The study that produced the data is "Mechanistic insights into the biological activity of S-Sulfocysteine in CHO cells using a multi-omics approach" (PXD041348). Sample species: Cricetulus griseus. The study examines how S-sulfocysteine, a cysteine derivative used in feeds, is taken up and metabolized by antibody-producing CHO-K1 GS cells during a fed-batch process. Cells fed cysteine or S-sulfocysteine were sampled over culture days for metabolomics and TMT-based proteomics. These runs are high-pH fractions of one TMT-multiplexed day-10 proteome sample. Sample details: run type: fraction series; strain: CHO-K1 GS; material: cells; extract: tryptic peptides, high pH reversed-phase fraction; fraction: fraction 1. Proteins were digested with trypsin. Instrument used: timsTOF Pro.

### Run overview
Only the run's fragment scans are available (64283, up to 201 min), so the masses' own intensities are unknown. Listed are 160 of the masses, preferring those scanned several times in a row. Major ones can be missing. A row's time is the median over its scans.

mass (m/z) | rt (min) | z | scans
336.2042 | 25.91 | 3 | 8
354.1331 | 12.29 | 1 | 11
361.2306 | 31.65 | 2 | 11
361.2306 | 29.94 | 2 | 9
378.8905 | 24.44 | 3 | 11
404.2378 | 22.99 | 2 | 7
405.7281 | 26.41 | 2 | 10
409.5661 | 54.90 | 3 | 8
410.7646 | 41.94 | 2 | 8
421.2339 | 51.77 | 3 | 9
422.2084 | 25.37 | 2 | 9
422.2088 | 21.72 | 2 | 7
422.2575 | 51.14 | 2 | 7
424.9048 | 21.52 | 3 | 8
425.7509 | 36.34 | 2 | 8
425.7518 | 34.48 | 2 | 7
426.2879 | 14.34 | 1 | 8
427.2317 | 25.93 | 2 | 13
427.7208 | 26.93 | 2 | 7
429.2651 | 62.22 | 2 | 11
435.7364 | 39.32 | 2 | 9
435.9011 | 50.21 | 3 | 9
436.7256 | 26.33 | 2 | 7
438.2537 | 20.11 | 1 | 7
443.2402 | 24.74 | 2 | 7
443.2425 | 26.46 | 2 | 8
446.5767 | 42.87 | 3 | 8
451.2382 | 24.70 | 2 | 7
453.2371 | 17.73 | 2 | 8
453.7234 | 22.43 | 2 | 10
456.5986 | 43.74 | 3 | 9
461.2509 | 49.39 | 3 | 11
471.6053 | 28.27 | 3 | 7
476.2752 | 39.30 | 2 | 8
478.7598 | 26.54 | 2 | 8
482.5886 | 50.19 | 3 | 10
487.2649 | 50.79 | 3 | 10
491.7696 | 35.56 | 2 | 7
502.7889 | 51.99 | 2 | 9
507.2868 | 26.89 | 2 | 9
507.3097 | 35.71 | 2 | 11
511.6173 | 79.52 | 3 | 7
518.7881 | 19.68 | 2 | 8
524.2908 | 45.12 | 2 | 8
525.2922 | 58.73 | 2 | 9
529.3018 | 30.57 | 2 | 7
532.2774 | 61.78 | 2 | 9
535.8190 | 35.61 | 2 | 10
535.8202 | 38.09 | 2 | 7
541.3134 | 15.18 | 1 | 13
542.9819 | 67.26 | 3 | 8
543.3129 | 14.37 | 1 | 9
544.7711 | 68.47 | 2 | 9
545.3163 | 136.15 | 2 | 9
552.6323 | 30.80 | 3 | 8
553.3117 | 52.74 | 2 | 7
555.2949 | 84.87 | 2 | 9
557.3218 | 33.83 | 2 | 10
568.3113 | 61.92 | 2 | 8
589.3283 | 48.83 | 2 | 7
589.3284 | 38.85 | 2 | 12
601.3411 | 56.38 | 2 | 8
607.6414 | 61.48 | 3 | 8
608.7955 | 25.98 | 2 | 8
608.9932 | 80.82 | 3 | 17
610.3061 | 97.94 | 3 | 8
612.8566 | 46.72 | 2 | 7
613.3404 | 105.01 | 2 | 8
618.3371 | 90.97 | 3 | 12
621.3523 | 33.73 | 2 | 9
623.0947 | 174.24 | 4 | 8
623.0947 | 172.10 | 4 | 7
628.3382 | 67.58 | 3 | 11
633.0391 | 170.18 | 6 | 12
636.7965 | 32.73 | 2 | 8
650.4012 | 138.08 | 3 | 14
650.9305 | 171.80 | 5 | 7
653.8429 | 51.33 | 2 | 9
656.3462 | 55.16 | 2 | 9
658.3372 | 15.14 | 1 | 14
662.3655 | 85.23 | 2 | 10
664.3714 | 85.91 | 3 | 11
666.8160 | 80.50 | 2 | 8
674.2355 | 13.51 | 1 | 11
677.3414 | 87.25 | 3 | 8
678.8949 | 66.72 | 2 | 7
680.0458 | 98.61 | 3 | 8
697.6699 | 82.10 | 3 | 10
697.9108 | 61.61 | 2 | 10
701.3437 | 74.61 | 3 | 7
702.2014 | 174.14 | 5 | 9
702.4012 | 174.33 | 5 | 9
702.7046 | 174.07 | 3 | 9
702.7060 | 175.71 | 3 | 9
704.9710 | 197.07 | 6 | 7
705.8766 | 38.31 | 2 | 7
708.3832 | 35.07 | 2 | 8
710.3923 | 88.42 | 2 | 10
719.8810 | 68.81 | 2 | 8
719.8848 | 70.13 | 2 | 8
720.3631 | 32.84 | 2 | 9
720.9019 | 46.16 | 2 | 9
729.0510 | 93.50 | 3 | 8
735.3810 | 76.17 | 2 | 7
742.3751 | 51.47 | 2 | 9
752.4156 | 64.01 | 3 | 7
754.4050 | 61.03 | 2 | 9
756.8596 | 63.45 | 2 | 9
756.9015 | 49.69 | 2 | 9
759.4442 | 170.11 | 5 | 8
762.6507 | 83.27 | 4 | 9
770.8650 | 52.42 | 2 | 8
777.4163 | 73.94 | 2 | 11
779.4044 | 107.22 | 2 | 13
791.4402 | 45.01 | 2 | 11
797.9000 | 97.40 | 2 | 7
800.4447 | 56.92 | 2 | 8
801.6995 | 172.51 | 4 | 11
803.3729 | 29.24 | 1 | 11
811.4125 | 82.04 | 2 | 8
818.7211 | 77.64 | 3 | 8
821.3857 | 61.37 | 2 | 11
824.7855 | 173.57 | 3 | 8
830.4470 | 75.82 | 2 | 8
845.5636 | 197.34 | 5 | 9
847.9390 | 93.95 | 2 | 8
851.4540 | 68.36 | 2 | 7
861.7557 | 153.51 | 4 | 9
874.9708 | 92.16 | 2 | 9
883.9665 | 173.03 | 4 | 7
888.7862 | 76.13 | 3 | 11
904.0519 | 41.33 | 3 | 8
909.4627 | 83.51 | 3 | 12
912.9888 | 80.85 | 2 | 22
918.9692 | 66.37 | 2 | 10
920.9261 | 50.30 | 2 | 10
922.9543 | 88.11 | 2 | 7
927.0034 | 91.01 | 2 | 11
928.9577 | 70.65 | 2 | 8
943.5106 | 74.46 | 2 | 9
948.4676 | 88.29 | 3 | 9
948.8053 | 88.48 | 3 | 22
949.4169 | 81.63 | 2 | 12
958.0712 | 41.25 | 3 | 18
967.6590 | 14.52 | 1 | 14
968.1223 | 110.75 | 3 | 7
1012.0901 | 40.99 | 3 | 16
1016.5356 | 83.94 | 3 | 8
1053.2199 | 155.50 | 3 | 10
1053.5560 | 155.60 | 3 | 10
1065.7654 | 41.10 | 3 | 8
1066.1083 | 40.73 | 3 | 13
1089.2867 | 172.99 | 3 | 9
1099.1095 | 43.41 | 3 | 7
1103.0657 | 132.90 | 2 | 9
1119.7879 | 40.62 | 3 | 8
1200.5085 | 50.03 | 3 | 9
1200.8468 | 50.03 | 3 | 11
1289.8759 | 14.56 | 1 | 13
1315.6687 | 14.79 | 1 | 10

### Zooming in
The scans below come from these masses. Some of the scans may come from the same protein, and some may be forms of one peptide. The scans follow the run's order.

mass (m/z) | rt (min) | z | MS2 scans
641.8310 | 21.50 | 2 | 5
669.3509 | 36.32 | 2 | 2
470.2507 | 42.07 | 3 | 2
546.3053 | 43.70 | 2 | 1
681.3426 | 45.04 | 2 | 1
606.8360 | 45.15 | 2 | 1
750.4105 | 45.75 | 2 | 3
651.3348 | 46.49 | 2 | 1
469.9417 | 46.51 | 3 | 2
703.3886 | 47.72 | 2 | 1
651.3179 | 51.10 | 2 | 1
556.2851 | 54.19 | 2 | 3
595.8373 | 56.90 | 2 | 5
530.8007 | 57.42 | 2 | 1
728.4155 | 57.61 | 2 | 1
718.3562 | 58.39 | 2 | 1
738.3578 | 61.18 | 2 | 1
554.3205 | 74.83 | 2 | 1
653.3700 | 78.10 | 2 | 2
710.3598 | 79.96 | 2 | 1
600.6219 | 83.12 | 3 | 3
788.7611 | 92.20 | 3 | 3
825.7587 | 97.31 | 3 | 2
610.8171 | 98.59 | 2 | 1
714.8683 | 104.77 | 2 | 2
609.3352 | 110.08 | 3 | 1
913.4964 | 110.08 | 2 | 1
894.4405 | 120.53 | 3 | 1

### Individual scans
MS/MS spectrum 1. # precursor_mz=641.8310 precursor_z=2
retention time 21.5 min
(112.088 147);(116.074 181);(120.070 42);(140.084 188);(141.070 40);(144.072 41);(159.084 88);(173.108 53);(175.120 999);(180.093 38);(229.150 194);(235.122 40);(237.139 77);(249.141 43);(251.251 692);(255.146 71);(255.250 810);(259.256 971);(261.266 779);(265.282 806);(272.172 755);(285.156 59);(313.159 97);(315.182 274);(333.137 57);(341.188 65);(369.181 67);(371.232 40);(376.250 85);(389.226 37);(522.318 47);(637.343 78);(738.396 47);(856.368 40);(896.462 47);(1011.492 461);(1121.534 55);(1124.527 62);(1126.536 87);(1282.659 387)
Proposed sequence: (+304.21)-ASSSTGTDPR
Conf.: high, 99%
Competing matches: -
Protein: Chondroitin sulfate proteoglycan 4 (Cspg4, A0A9J7JMH9)
What each peak is:
  112.088 imm(R-NH3)
  175.120 y(1)
  255.146 y(2)-NH3
  272.172 y(2)
  369.181 y(3)-H2O
  376.250 b(1)
  522.318 a(3)
  637.343 b(4)
  738.396 b(5)
  896.462 b(7)
  1011.492 b(8)
  1282.659 precursor

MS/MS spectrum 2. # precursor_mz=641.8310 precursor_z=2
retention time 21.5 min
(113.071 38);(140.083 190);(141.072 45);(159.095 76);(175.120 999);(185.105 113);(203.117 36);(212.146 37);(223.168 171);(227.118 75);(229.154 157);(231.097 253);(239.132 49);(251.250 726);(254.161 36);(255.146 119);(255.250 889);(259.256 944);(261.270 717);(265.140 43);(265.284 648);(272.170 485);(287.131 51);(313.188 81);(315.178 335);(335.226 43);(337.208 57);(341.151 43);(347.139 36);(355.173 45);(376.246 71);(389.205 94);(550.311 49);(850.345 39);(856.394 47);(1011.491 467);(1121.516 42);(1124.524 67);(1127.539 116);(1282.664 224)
Same precursor as scan 1 and at about the same time. Shared peaks include scan 1's b(1), b(8), y(1) and y(2).
Proposed sequence: (+304.21)-ASSSTGTDPR
Conf.: fairly high, 90%
Competing matches: -
Protein: Chondroitin sulfate proteoglycan 4 (Cspg4, A0A9J7JMH9)
What each peak is:
  175.120 y(1)
  254.161 y(2)-H2O
  255.146 y(2)-NH3
  272.170 y(2)
  376.246 b(1)
  550.311 b(3)
  1011.491 b(8)

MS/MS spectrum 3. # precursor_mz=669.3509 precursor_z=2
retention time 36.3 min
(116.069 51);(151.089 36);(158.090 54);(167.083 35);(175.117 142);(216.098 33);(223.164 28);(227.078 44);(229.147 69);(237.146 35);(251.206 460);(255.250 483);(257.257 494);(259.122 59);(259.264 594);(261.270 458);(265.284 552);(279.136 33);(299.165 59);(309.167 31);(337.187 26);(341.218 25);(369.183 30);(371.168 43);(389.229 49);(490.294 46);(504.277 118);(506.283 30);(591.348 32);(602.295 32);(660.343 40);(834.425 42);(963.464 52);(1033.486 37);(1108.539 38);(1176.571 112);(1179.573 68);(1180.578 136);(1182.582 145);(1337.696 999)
Proposed sequence: (+304.21)-GQTQDEISR
Conf.: fairly high, 90%
Competing matches: -
Protein: KH homology domain-containing protein 4 (Khdc4, A0A8C2LYS6)
What each peak is:
  158.090 y(1)-NH3
  175.117 y(1)
  490.294 b(2)
  504.277 y(4)
  591.348 b(3)
  660.343 precursor-H2O++
  834.425 b(5)
  963.464 b(6)
  1337.696 precursor

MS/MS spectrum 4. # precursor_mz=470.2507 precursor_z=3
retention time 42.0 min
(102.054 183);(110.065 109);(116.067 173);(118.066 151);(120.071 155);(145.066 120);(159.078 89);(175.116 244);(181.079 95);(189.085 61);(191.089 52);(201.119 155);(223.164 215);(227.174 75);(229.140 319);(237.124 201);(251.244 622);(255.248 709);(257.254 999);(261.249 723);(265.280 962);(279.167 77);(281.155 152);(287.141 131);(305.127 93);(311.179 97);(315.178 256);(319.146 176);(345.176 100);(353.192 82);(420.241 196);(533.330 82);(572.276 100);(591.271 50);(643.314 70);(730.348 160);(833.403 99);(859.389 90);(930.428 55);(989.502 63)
Proposed sequence: (+304.21)-DLESAEERR
Conf.: fairly high, 90%
Competing matches: -
Protein: 26S proteasome non-ATPase regulatory subunit 3 (LOC100759692, A0A9J7G9V4)
What each peak is:
  102.054 imm(E)
  175.116 y(1)
  420.241 b(1)
  533.330 b(2)
  572.276 y(4)-NH3
  643.314 y(5)-NH3
  730.348 y(6)-NH3
  859.389 y(7)-NH3
  989.502 y(8)

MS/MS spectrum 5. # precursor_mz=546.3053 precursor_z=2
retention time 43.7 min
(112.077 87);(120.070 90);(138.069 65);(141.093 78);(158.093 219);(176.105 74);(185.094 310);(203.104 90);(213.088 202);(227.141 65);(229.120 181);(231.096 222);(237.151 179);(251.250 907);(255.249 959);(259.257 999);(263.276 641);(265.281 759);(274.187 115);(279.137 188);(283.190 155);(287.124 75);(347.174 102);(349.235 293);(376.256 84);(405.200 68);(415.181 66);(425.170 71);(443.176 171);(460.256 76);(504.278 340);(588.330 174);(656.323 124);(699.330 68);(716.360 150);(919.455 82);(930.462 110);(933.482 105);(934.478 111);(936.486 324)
Proposed sequence: (+304.21)-APDTEVR
Conf.: very low, 30%
Competing matches: another sequence or form, medium, 70%
Protein: Chondroitin sulfate proteoglycan 4 (Cspg4, A0A9J7JMH9), if the peptide is right
What each peak is:
  158.093 y(1)-NH3
  274.187 y(2)
  376.256 b(1)
  504.278 y(4)
  588.330 b(3)
  699.330 y(6)-NH3
  716.360 y(6)

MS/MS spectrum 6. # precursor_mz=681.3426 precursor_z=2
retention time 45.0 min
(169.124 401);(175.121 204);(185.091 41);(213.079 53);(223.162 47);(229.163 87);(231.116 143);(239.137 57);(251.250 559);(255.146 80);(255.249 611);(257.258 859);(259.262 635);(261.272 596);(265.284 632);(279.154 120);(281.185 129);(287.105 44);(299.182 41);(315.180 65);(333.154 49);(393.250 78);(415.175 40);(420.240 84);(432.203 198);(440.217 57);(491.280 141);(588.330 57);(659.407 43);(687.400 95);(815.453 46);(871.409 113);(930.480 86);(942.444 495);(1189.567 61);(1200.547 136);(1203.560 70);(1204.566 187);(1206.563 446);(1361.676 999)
Proposed sequence: (+304.21)-DAPVQDC(+57.02)PR
Conf.: high, 99%
Competing matches: -
Protein: Programmed cell death protein 2-like isoform X6 (Pdcd2l, A0A9J7GJH9)
What each peak is:
  175.121 y(1)
  255.146 y(2)-NH3
  415.175 y(3)-NH3
  420.240 b(1)
  432.203 y(3)
  491.280 b(2)
  588.330 b(3)
  659.407 a(4)
  687.400 b(4)
  815.453 b(5)
  871.409 y(7)
  930.480 b(6)
  942.444 y(8)
  1361.676 precursor

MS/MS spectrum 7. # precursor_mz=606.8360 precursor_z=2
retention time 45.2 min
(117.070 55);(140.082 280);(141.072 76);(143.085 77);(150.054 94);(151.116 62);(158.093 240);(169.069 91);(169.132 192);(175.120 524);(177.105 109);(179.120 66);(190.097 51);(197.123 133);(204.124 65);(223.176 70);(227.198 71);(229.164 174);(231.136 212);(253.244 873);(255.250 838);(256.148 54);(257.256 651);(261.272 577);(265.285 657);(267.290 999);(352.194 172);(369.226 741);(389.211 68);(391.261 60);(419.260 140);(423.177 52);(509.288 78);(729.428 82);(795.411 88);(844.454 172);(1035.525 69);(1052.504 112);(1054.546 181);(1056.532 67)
Proposed sequence: (+304.21)-NPVNDPPR
Conf.: fairly high, 95%
Competing matches: -
Protein: Chondroitin sulfate proteoglycan 4 (Cspg4, A0A9J7JMH9)
What each peak is:
  158.093 y(1)-NH3
  175.120 y(1)
  369.226 y(3)
  391.261 a(1)
  419.260 b(1)
  729.428 b(4)
  844.454 b(5)

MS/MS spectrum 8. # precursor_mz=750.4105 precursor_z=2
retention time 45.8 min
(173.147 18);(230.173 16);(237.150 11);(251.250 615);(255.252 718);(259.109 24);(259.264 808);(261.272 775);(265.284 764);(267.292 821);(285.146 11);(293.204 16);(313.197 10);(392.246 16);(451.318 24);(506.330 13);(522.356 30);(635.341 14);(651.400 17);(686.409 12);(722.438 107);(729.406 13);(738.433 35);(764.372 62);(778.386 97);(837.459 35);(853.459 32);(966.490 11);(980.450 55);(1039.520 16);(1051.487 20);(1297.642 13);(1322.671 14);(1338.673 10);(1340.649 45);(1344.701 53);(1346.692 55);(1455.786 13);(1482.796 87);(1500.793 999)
Proposed sequence: (+304.21)-TQEDPSSK(+304.21)
Conf.: fairly high, 90%
Competing matches: -
Protein: GDP-fucose transporter (Slc35c1, Q4H1E8)
What each peak is:
  451.318 y(1)
  722.438 y(4)
  778.386 b(4)
  837.459 y(5)
Probable co-eluting peptide: (+304.21)-SAADDSEAK(+304.21) (2+), giving y(2) 522.356, y(3) 651.400, y(4) 738.433, b(5) 764.372, y(5) 853.459, b(7) 980.450, y(7) 1039.520, b(8) 1051.487

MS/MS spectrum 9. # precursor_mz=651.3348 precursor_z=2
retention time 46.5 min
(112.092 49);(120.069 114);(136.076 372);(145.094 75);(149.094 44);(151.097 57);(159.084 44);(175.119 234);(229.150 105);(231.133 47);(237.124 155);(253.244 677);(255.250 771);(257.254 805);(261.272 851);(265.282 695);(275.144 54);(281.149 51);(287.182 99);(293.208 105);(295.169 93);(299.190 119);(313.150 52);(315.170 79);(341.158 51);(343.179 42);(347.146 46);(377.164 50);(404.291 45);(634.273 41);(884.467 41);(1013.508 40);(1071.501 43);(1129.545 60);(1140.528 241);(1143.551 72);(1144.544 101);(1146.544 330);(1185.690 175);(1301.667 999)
Proposed sequence: (+304.21)-VTYSEENR
Conf.: fairly high, 90%
Competing matches: -
Protein: Urea transporter 1 (LOC100773795, A0A8C2M5F8)
What each peak is:
  136.076 imm(Y)
  175.119 y(1)
  634.273 y(5)
  884.467 b(5)
  1013.508 b(6)
  1301.667 precursor

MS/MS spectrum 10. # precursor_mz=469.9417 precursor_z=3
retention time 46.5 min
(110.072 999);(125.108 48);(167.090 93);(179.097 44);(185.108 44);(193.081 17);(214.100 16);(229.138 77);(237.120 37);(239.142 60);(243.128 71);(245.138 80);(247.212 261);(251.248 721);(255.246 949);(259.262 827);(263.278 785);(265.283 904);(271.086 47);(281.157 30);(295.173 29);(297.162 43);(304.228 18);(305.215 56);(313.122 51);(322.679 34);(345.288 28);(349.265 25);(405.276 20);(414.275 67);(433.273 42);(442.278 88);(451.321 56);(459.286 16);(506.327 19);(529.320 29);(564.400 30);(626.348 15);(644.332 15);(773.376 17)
Proposed sequence: (+304.21)-HSDEALK(+304.21)
Conf.: fairly high, 95%
Competing matches: -
Protein: Tetraspanin-31 (Tspan31, G3HW56)
What each peak is:
  110.072 imm(H)
  305.215 tag ion
  414.275 a(1)
  442.278 b(1)
  451.321 y(1)
  564.400 y(2)
  644.332 b(3)
  773.376 b(4)

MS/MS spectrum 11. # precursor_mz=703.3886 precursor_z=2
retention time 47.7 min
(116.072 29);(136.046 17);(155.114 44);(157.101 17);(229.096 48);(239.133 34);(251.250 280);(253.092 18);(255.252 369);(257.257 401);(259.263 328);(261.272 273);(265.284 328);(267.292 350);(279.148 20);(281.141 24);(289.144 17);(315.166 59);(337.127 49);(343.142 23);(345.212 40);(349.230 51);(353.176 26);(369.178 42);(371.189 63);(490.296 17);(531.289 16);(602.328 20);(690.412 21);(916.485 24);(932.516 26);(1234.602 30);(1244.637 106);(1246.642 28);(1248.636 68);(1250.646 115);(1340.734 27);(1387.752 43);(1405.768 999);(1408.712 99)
Proposed sequence: (+304.21)-GQTVNAGVAER
Conf.: fairly high, 90%
Competing matches: -
Protein: Menin (Men1, A0A9J7K6N4)
What each peak is:
  490.296 b(2)
  531.289 y(5)
  602.328 y(6)
  690.412 b(4)
  916.485 y(9)
  932.516 b(7)
  1405.768 precursor

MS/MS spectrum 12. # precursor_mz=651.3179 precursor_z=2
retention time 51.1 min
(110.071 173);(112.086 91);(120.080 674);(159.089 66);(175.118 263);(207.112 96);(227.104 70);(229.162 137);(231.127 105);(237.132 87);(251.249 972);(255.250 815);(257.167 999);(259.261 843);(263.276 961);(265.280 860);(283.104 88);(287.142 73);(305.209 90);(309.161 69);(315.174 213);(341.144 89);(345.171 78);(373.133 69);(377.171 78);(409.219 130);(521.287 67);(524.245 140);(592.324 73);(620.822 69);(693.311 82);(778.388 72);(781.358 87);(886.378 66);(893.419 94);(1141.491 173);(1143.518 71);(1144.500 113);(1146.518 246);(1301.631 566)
Proposed sequence: (+304.21)-SEAADDSFR
Conf.: medium, 80%
Competing matches: another sequence or form, very low, 20%
Protein: Chondroitin sulfate proteoglycan 4 (Cspg4, A0A9J7JMH9), if the peptide is right
What each peak is:
  112.086 imm(R-NH3)
  120.080 imm(F)
  175.118 y(1)
  409.219 y(3)
  521.287 b(2)
  524.245 y(4)
  592.324 b(3)
  778.388 b(5)
  893.419 b(6)
  1301.631 precursor

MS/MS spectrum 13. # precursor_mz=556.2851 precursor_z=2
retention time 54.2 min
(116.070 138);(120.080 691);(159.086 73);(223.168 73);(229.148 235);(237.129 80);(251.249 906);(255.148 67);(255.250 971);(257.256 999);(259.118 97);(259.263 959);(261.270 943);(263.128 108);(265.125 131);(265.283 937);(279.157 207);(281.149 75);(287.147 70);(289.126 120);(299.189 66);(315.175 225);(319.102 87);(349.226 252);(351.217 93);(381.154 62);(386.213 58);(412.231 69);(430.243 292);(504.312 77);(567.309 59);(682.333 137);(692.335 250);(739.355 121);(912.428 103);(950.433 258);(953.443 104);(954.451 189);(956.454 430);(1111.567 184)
Proposed sequence: (+304.21)-DFDGTPR
Conf.: medium, 70%
Competing matches: another sequence or form, very low, 30%
Protein: Proteasome subunit alpha type (Psma7, A0A3L7HJ58), if the peptide is right
What each peak is:
  120.080 imm(F)
  255.148 y(2)-NH3
  412.231 y(4)-H2O
  430.243 y(4)
  567.309 b(2)
  682.333 b(3)
  692.335 y(6)
  739.355 b(4)
  1111.567 precursor

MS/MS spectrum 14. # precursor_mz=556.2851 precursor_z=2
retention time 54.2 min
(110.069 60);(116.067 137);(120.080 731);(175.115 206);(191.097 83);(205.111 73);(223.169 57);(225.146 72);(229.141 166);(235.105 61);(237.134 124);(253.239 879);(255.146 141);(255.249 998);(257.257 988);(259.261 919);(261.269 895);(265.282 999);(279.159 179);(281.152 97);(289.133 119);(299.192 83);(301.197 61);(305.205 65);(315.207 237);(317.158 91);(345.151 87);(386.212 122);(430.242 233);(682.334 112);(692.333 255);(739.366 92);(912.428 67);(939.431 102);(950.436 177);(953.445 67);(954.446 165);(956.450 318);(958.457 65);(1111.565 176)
Proposed sequence: (+304.21)-DFDGTPR
Conf.: low, 55%
Competing matches: another sequence or form, low, 45%
Protein: Proteasome subunit alpha type (Psma7, A0A3L7HJ58), if the peptide is right
What each peak is:
  120.080 imm(F)
  255.146 y(2)-NH3
  430.242 y(4)
  682.334 b(3)
  692.333 y(6)
  739.366 b(4)
  1111.565 precursor

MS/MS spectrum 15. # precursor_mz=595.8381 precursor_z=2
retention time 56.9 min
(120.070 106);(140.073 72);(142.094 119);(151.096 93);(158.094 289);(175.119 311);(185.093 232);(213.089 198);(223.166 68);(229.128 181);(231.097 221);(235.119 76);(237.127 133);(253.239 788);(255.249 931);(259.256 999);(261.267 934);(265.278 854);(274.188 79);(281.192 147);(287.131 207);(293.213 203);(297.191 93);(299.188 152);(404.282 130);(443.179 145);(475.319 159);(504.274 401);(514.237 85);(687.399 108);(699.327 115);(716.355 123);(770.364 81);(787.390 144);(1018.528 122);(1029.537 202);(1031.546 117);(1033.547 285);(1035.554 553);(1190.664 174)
Proposed sequence: (+304.21)-VAPDTEVR
Conf.: high, 99%
Competing matches: -
Protein: Chondroitin sulfate proteoglycan 4 (Cspg4, A0A9J7JMH9)
What each peak is:
  158.094 y(1)-NH3
  175.119 y(1)
  274.188 y(2)
  404.282 b(1)
  475.319 b(2)
  504.274 y(4)
  687.399 b(4)
  699.327 y(6)-NH3
  716.355 y(6)
  770.364 y(7)-NH3
  787.390 y(7)
  1190.664 precursor

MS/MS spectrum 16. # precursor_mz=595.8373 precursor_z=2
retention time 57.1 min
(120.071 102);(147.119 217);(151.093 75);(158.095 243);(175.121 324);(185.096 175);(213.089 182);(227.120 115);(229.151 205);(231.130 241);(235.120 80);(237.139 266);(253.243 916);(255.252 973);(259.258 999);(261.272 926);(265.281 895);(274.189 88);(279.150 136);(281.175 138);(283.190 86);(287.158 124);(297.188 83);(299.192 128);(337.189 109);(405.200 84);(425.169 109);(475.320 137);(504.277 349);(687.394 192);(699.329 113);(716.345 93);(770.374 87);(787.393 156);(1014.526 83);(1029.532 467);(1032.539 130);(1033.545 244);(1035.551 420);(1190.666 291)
Same precursor as scan 15 and at about the same time. Recurring here: scan 15's b(2), b(4), y(1), y(2), y(4), y(6) and y(7).
Proposed sequence: (+304.21)-VAPDTEVR
Conf.: high, 99%
Competing matches: -
Protein: Chondroitin sulfate proteoglycan 4 (Cspg4, A0A9J7JMH9)
What each peak is:
  158.095 y(1)-NH3
  175.121 y(1)
  274.189 y(2)
  475.320 b(2)
  504.277 y(4)
  687.394 b(4)
  699.329 y(6)-NH3
  716.345 y(6)
  770.374 y(7)-NH3
  787.393 y(7)
  1190.666 precursor

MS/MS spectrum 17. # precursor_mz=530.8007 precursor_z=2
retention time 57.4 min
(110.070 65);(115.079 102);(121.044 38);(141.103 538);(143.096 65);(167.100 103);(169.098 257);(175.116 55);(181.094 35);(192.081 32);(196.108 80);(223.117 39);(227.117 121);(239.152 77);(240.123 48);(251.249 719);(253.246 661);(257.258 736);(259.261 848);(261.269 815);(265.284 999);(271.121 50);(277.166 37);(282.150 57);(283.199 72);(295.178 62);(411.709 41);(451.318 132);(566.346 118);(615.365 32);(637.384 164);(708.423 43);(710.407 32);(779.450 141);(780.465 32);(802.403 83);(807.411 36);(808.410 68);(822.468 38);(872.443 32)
Proposed sequence: (+42.01)-AAPAAADK(+304.21)
Conf.: fairly high, 90%
Competing matches: -
Protein: 1,4-alpha-glucan-branching enzyme (Gbe1, A0A8C2N4G8)
What each peak is:
  282.150 b(3)
  451.318 y(1)
  566.346 y(2)
  637.384 y(3)
  708.423 y(4)
  779.450 y(5)

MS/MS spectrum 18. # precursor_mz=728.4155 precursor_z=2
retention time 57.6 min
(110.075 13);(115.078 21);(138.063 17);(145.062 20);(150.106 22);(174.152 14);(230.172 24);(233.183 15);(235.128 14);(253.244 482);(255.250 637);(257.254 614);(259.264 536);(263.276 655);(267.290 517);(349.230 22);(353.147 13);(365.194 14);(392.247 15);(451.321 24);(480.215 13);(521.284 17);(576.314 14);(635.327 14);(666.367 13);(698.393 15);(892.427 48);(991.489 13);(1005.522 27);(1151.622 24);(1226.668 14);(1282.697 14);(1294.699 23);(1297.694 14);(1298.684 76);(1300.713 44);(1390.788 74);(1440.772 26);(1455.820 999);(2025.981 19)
Proposed sequence: (+304.21)-SENQELK(+304.21)
Conf.: fairly high, 90%
Competing matches: -
Protein: Zinc finger CCHC domain-containing protein 8 (Zcchc8, G3H270)
What each peak is:
  392.247 b(1)
  451.321 y(1)
  521.284 b(2)
  635.327 b(3)
  892.427 b(5)
  1005.522 b(6)
  1455.820 precursor

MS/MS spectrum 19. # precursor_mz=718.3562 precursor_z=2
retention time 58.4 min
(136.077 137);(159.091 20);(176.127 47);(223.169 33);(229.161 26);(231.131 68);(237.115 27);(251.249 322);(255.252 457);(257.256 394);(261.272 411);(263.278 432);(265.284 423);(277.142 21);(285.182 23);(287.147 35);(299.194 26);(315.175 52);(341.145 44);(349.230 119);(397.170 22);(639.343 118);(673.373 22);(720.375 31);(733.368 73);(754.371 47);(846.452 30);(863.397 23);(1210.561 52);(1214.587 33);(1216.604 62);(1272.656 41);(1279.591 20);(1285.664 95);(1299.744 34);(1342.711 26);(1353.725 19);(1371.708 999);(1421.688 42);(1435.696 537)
Proposed sequence: (+304.21)-EM(+15.99)TDIYSTR
Conf.: fairly high, 90%
Competing matches: -
Protein: 26S proteasome non-ATPase regulatory subunit 3 (LOC100759692, A0A9J7G9V4)
What each peak is:
  136.077 imm(Y)
  639.343 y(5)
  733.368 b(4)-CH4SO
  754.371 y(6)
  846.452 b(5)-CH4SO

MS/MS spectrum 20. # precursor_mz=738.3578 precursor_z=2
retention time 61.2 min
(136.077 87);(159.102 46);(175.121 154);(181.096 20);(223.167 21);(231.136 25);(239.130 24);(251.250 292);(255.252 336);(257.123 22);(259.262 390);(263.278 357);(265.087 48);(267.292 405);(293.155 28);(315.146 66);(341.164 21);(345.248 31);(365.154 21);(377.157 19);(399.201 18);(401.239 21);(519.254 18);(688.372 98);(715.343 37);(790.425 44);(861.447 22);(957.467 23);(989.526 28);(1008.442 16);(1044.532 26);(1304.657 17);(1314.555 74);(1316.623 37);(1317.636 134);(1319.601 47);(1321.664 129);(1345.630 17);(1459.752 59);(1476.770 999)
Proposed sequence: (+304.21)-YC(+57.02)SLEQSER
Conf.: fairly high, 90%
Competing matches: -
Protein: Snurportin-1 (Snupn, A0A8C2LGB4)
What each peak is:
  136.077 imm(Y)
  175.121 y(1)
  519.254 y(4)
  715.343 b(3)
  957.467 b(5)
  1008.442 y(8)

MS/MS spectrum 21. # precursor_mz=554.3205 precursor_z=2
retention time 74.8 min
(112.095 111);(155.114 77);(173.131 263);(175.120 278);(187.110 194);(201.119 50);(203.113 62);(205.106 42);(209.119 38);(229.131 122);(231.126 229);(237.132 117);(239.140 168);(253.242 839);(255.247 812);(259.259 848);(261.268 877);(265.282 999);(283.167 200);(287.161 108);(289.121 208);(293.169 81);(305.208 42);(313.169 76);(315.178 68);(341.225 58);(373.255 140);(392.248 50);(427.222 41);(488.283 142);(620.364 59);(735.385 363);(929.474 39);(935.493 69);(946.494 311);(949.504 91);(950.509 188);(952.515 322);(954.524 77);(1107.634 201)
Proposed sequence: (+304.21)-SIDDVVR
Conf.: fairly high, 90%
Competing matches: -
Protein: Menin (Men1, A0A9J7K6N4)
What each peak is:
  175.120 y(1)
  373.255 y(3)
  392.248 b(1)
  488.283 y(4)
  620.364 b(3)
  735.385 b(4)
  1107.634 precursor

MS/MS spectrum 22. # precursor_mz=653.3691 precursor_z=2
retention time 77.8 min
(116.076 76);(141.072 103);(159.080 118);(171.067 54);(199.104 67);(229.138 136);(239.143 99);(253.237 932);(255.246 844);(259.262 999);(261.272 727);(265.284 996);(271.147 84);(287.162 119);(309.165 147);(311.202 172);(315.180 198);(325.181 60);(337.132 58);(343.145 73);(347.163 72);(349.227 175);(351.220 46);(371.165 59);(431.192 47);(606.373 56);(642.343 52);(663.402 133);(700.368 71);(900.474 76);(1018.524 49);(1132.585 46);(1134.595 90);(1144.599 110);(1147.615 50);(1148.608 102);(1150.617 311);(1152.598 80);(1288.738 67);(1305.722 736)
Proposed sequence: (+304.21)-TSIGPEELR
Conf.: fairly high, 90%
Competing matches: -
Protein: TELO2-interacting protein 1 homolog (Tti1, A0A8C2M9W0)
What each peak is:
  606.373 b(3)
  663.402 b(4)
  700.368 y(6)
  900.474 y(8)
  1018.524 b(7)
  1305.722 precursor

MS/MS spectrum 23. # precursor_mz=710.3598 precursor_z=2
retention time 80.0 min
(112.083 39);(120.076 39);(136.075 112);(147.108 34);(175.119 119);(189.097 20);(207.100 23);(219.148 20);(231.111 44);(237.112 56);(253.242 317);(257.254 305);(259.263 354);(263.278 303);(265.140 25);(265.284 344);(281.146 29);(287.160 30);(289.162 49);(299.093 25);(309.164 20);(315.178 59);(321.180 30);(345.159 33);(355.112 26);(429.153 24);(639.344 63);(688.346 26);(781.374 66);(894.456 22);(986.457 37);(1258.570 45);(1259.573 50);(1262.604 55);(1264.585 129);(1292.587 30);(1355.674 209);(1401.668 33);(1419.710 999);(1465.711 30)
Proposed sequence: (+304.21)-EMTDIYSTR
Conf.: fairly high, 90%
Competing matches: -
Protein: 26S proteasome non-ATPase regulatory subunit 3 (LOC100759692, A0A9J7G9V4)
What each peak is:
  136.075 imm(Y)
  175.119 y(1)
  639.344 y(5)
  781.374 b(4)
  894.456 b(5)
  986.457 y(8)
  1419.710 precursor

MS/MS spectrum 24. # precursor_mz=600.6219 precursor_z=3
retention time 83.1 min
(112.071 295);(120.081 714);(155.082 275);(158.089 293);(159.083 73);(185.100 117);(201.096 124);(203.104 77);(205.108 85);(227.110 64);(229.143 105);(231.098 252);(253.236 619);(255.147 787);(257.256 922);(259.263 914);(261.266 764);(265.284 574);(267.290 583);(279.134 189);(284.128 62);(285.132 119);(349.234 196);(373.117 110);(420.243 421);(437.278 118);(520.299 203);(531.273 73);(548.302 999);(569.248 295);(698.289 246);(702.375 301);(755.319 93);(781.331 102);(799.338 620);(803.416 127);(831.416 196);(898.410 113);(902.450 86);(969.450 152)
Proposed sequence: (+304.21)-DQPGEAVTEFSC(+57.02)R
Conf.: high, 99%
Competing matches: -
Protein: Chondroitin sulfate proteoglycan 4 (Cspg4, A0A9J7JMH9)
What each peak is:
  120.081 imm(F)
  285.132 y(4)++
  420.243 b(1)
  520.299 a(2)
  531.273 b(2)-NH3
  548.302 b(2)
  569.248 y(4)
  698.289 y(5)
  702.375 b(4)
  781.331 y(6)-H2O
  799.338 y(6)
  831.416 b(5)
  898.410 y(7)
  902.450 b(6)
  969.450 y(8)

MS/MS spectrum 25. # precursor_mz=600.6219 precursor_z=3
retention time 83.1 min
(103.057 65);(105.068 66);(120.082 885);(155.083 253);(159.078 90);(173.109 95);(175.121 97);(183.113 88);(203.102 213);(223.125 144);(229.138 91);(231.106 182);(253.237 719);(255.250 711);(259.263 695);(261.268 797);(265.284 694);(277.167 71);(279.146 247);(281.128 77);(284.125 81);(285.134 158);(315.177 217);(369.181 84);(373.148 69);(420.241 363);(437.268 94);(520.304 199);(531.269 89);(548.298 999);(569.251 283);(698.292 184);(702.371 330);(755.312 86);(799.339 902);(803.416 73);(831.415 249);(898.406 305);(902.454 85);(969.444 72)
The same precursor as scan 24 and at about the same time. The peaks in common include scan 24's b(4), b(5), b(6), y(4), y(5), y(6), y(7) and y(8).
Proposed sequence: (+304.21)-DQPGEAVTEFSC(+57.02)R
Conf.: high, 99%
Competing matches: -
Protein: Chondroitin sulfate proteoglycan 4 (Cspg4, A0A9J7JMH9)
What each peak is:
  120.082 imm(F)
  155.083 int(PG)
  175.121 y(1)
  284.125 int(PGE)
  420.241 b(1)
  520.304 a(2)
  531.269 b(2)-NH3
  548.298 b(2)
  569.251 y(4)
  698.292 y(5)
  702.371 b(4)
  799.339 y(6)
  803.416 a(5)
  831.415 b(5)
  898.406 y(7)
  902.454 b(6)
  969.444 y(8)

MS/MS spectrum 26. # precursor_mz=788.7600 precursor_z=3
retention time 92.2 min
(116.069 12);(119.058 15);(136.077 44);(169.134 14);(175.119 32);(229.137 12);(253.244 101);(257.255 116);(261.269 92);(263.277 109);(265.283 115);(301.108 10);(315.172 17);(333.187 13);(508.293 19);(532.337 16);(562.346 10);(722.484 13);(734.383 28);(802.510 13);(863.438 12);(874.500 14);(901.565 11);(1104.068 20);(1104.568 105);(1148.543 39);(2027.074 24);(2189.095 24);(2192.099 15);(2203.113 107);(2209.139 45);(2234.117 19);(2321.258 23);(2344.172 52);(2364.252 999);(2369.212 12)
Proposed sequence: (+304.21)-QQLQVISDREEPEVAYR
Conf.: fairly high, 90%
Competing matches: -
Protein: Chondroitin sulfate proteoglycan 4 (Cspg4, A0A9J7JMH9)
What each peak is:
  136.077 imm(Y)
  175.119 y(1)
  508.293 y(4)
  734.383 y(6)
  2027.074 b(15)
  2364.252 precursor

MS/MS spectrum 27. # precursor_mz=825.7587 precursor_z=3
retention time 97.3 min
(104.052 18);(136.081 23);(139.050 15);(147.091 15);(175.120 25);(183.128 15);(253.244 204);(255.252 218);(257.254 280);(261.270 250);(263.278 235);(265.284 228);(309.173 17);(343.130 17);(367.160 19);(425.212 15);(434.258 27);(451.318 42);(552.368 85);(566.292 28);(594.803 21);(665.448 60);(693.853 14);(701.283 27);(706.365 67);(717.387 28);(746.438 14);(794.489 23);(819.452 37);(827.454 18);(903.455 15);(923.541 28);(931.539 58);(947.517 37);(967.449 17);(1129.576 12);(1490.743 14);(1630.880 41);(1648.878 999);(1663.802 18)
Proposed sequence: (+304.21)-NATDLQNSGMSEEELTK(+304.21)
Conf.: fairly high, 90%
Competing matches: -
Protein: Peroxisomal biogenesis factor 19 (PEX19, Q60415)
What each peak is:
  104.052 imm(M)
  451.318 y(1)
  552.368 y(2)
  665.448 y(3)
  706.365 b(4)
  794.489 y(4)
  819.452 b(5)
  923.541 y(5)
  947.517 b(6)

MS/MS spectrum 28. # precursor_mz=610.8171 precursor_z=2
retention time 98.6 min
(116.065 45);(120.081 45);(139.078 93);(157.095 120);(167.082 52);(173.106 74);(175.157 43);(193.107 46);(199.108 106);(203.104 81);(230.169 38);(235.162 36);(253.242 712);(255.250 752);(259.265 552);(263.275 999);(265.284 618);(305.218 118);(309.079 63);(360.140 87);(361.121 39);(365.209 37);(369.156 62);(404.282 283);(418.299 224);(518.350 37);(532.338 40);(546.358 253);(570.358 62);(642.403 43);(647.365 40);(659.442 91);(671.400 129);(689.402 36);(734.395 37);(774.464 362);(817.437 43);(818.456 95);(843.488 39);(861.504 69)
Proposed sequence: (+304.21)-LQLDSPED
Conf.: high, 98%
Competing matches: -
Protein: 26S proteasome non-ATPase regulatory subunit 3 (LOC100759692, A0A9J7G9V4)
What each peak is:
  360.140 y(3)
  418.299 b(1)
  546.358 b(2)
  659.442 b(3)
  774.464 b(4)
  843.488 b(5)-H2O
  861.504 b(5)

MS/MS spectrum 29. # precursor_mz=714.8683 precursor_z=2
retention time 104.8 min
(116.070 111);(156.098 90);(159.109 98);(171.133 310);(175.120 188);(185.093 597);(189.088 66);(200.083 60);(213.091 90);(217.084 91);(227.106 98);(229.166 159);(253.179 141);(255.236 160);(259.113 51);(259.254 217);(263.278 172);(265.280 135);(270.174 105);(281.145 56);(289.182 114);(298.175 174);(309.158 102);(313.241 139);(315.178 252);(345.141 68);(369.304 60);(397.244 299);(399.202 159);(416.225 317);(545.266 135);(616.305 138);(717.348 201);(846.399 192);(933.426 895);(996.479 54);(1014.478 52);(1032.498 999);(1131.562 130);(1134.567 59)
Proposed sequence: (+42.01)-AALVVSETAEPGSR
Conf.: high, 99%
Competing matches: -
Protein: 2-(3-amino-3-carboxypropyl)histidine synthase subunit 1 (DPH1, A0A8C2MDK8)
What each peak is:
  175.120 y(1)
  185.093 b(2)
  189.088 int(SE-CO)
  217.084 int(SE)
  298.175 b(3)
  397.244 b(4)
  399.202 y(4)-NH3
  416.225 y(4)
  545.266 y(5)
  616.305 y(6)
  717.348 y(7)
  846.399 y(8)
  933.426 y(9)
  1014.478 y(10)-H2O
  1032.498 y(10)
  1131.562 y(11)

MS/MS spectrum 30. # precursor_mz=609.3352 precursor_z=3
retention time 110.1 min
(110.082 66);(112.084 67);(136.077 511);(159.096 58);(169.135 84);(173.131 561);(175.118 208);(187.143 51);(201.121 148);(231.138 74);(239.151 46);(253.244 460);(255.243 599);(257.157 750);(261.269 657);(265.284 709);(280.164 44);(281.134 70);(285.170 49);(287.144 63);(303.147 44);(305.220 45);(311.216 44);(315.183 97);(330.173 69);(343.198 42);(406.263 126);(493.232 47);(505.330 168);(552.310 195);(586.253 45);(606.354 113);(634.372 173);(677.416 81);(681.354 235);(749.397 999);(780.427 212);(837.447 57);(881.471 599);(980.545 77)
Proposed sequence: (+304.21)-TVEDPVTVEYITR
Conf.: high, 99%
Competing matches: -
Protein: Proteasome subunit alpha type (Psma7, A0A3L7HJ58)
What each peak is:
  136.077 imm(Y)
  175.118 y(1)
  201.121 int(VT)
  406.263 b(1)
  493.232 int(TVEY)
  505.330 b(2)
  552.310 y(4)
  634.372 b(3)
  681.354 y(5)
  749.397 b(4)
  780.427 y(6)
  881.471 y(7)
  980.545 y(8)

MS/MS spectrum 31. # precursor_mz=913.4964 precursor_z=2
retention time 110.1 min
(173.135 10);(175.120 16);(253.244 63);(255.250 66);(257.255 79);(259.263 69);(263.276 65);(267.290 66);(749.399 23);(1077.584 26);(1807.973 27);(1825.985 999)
Proposed sequence: (+304.21)-TVEDPVTVEYITR
Conf.: low, 60%
Competing matches: another sequence or form, low, 40%
Protein: Proteasome subunit alpha type (Psma7, A0A3L7HJ58), if the peptide is right
What each peak is:
  175.120 y(1)
  749.399 b(4)
  1077.584 y(9)
  1825.985 precursor

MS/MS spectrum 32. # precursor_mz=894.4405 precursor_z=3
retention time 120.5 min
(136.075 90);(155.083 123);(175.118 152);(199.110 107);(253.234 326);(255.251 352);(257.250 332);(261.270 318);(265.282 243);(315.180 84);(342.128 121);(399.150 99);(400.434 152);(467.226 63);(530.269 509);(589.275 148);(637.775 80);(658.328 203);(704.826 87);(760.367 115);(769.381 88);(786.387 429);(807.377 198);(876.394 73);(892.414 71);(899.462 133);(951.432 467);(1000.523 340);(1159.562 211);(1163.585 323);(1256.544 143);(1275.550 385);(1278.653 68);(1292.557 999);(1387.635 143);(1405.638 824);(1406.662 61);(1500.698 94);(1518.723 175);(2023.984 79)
Proposed sequence: (+304.21)-GTDNDSGPEDLIYTIQQPSNGR
Conf.: high, 99%
Competing matches: -
Protein: Chondroitin sulfate proteoglycan 4 (Cspg4, A0A9J7JMH9)
What each peak is:
  136.075 imm(Y)
  155.083 int(GP)
  175.118 y(1)
  342.128 int(PED)
  399.150 int(GPED)
  530.269 y(5)
  658.328 y(6)
  786.387 y(7)
  807.377 b(5)
  876.394 b(6)-H2O
  899.462 y(8)
  951.432 b(7)
  1000.523 y(9)
  1163.585 y(10)
  1292.557 b(10)
  1387.635 b(11)-H2O
  1405.638 b(11)
  1500.698 b(12)-H2O
  1518.723 b(12)
  2023.984 b(16)

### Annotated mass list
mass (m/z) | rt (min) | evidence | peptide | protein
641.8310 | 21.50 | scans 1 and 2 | (+304.21)-ASSSTGTDPR | Cspg4
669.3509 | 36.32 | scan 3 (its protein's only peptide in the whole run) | (+304.21)-GQTQDEISR | Khdc4 (rests on one peptide)
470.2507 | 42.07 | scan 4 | (+304.21)-DLESAEERR | 26S proteasome non-ATPase regulatory subunit 3 (A0A9J7G9V4)
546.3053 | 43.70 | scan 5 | (+304.21)-APDTEVR (only a guess) | Cspg4, if the peptide is right
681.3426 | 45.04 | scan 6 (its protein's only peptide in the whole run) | (+304.21)-DAPVQDC(+57.02)PR | Pdcd2l (rests on one peptide)
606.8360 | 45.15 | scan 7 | (+304.21)-NPVNDPPR | Cspg4
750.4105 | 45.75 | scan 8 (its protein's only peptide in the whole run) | (+304.21)-TQEDPSSK(+304.21) | Slc35c1 (rests on one peptide)
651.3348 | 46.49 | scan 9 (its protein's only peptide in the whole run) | (+304.21)-VTYSEENR | Urea transporter 1 (A0A8C2M5F8) (rests on one peptide)
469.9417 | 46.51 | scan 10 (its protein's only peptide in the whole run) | (+304.21)-HSDEALK(+304.21) | Tspan31 (rests on one peptide)
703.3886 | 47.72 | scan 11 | (+304.21)-GQTVNAGVAER | Men1
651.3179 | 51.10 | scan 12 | (+304.21)-SEAADDSFR (uncertain) | Cspg4, if the peptide is right
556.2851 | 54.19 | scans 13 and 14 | (+304.21)-DFDGTPR (uncertain) | Psma7, if the peptide is right
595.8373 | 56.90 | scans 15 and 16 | (+304.21)-VAPDTEVR | Cspg4
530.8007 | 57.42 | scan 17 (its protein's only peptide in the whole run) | (+42.01)-AAPAAADK(+304.21) | Gbe1 (rests on one peptide)
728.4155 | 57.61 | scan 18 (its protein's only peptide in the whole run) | (+304.21)-SENQELK(+304.21) | Zcchc8 (rests on one peptide)
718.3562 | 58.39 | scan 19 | (+304.21)-EM(+15.99)TDIYSTR | 26S proteasome non-ATPase regulatory subunit 3 (A0A9J7G9V4)
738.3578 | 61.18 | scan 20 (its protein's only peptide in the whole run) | (+304.21)-YC(+57.02)SLEQSER | Snupn (rests on one peptide)
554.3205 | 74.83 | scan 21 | (+304.21)-SIDDVVR | Men1
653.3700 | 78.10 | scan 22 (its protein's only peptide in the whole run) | (+304.21)-TSIGPEELR | Tti1 (rests on one peptide)
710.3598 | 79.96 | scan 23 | (+304.21)-EMTDIYSTR | 26S proteasome non-ATPase regulatory subunit 3 (A0A9J7G9V4)
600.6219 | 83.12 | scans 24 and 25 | (+304.21)-DQPGEAVTEFSC(+57.02)R | Cspg4
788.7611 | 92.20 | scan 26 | (+304.21)-QQLQVISDREEPEVAYR | Cspg4
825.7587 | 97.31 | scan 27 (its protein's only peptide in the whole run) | (+304.21)-NATDLQNSGMSEEELTK(+304.21) | PEX19 (rests on one peptide)
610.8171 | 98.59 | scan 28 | (+304.21)-LQLDSPED | 26S proteasome non-ATPase regulatory subunit 3 (A0A9J7G9V4)
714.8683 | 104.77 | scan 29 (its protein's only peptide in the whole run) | (+42.01)-AALVVSETAEPGSR | DPH1 (rests on one peptide)
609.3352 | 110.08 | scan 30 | (+304.21)-TVEDPVTVEYITR | Psma7
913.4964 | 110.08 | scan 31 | (+304.21)-TVEDPVTVEYITR (uncertain) | Psma7, if the peptide is right
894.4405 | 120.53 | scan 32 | (+304.21)-GTDNDSGPEDLIYTIQQPSNGR | Cspg4

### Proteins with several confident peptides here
- Scans 1, 2, 7, 15, 16, 24, 25, 26 and 32: 6 peptides of Chondroitin sulfate proteoglycan 4 (Cspg4, A0A9J7JMH9). These scans cover residues 547-554, 607-619, 1500-1521, 1526-1533, 1608-1617 and 1965-1981 of its 2323 residues. Scans 5 and 12 may belong here too.
- Scans 4, 19, 23 and 28: 3 peptides of 26S proteasome non-ATPase regulatory subunit 3 (LOC100759692, A0A9J7G9V4). These scans cover residues 423-430, 459-467 and 501-509 of its 531 residues.
- Scans 11 and 21: 2 peptides of Menin (Men1, A0A9J7K6N4). These scans cover residues 15-21 and 208-218 of its 636 residues.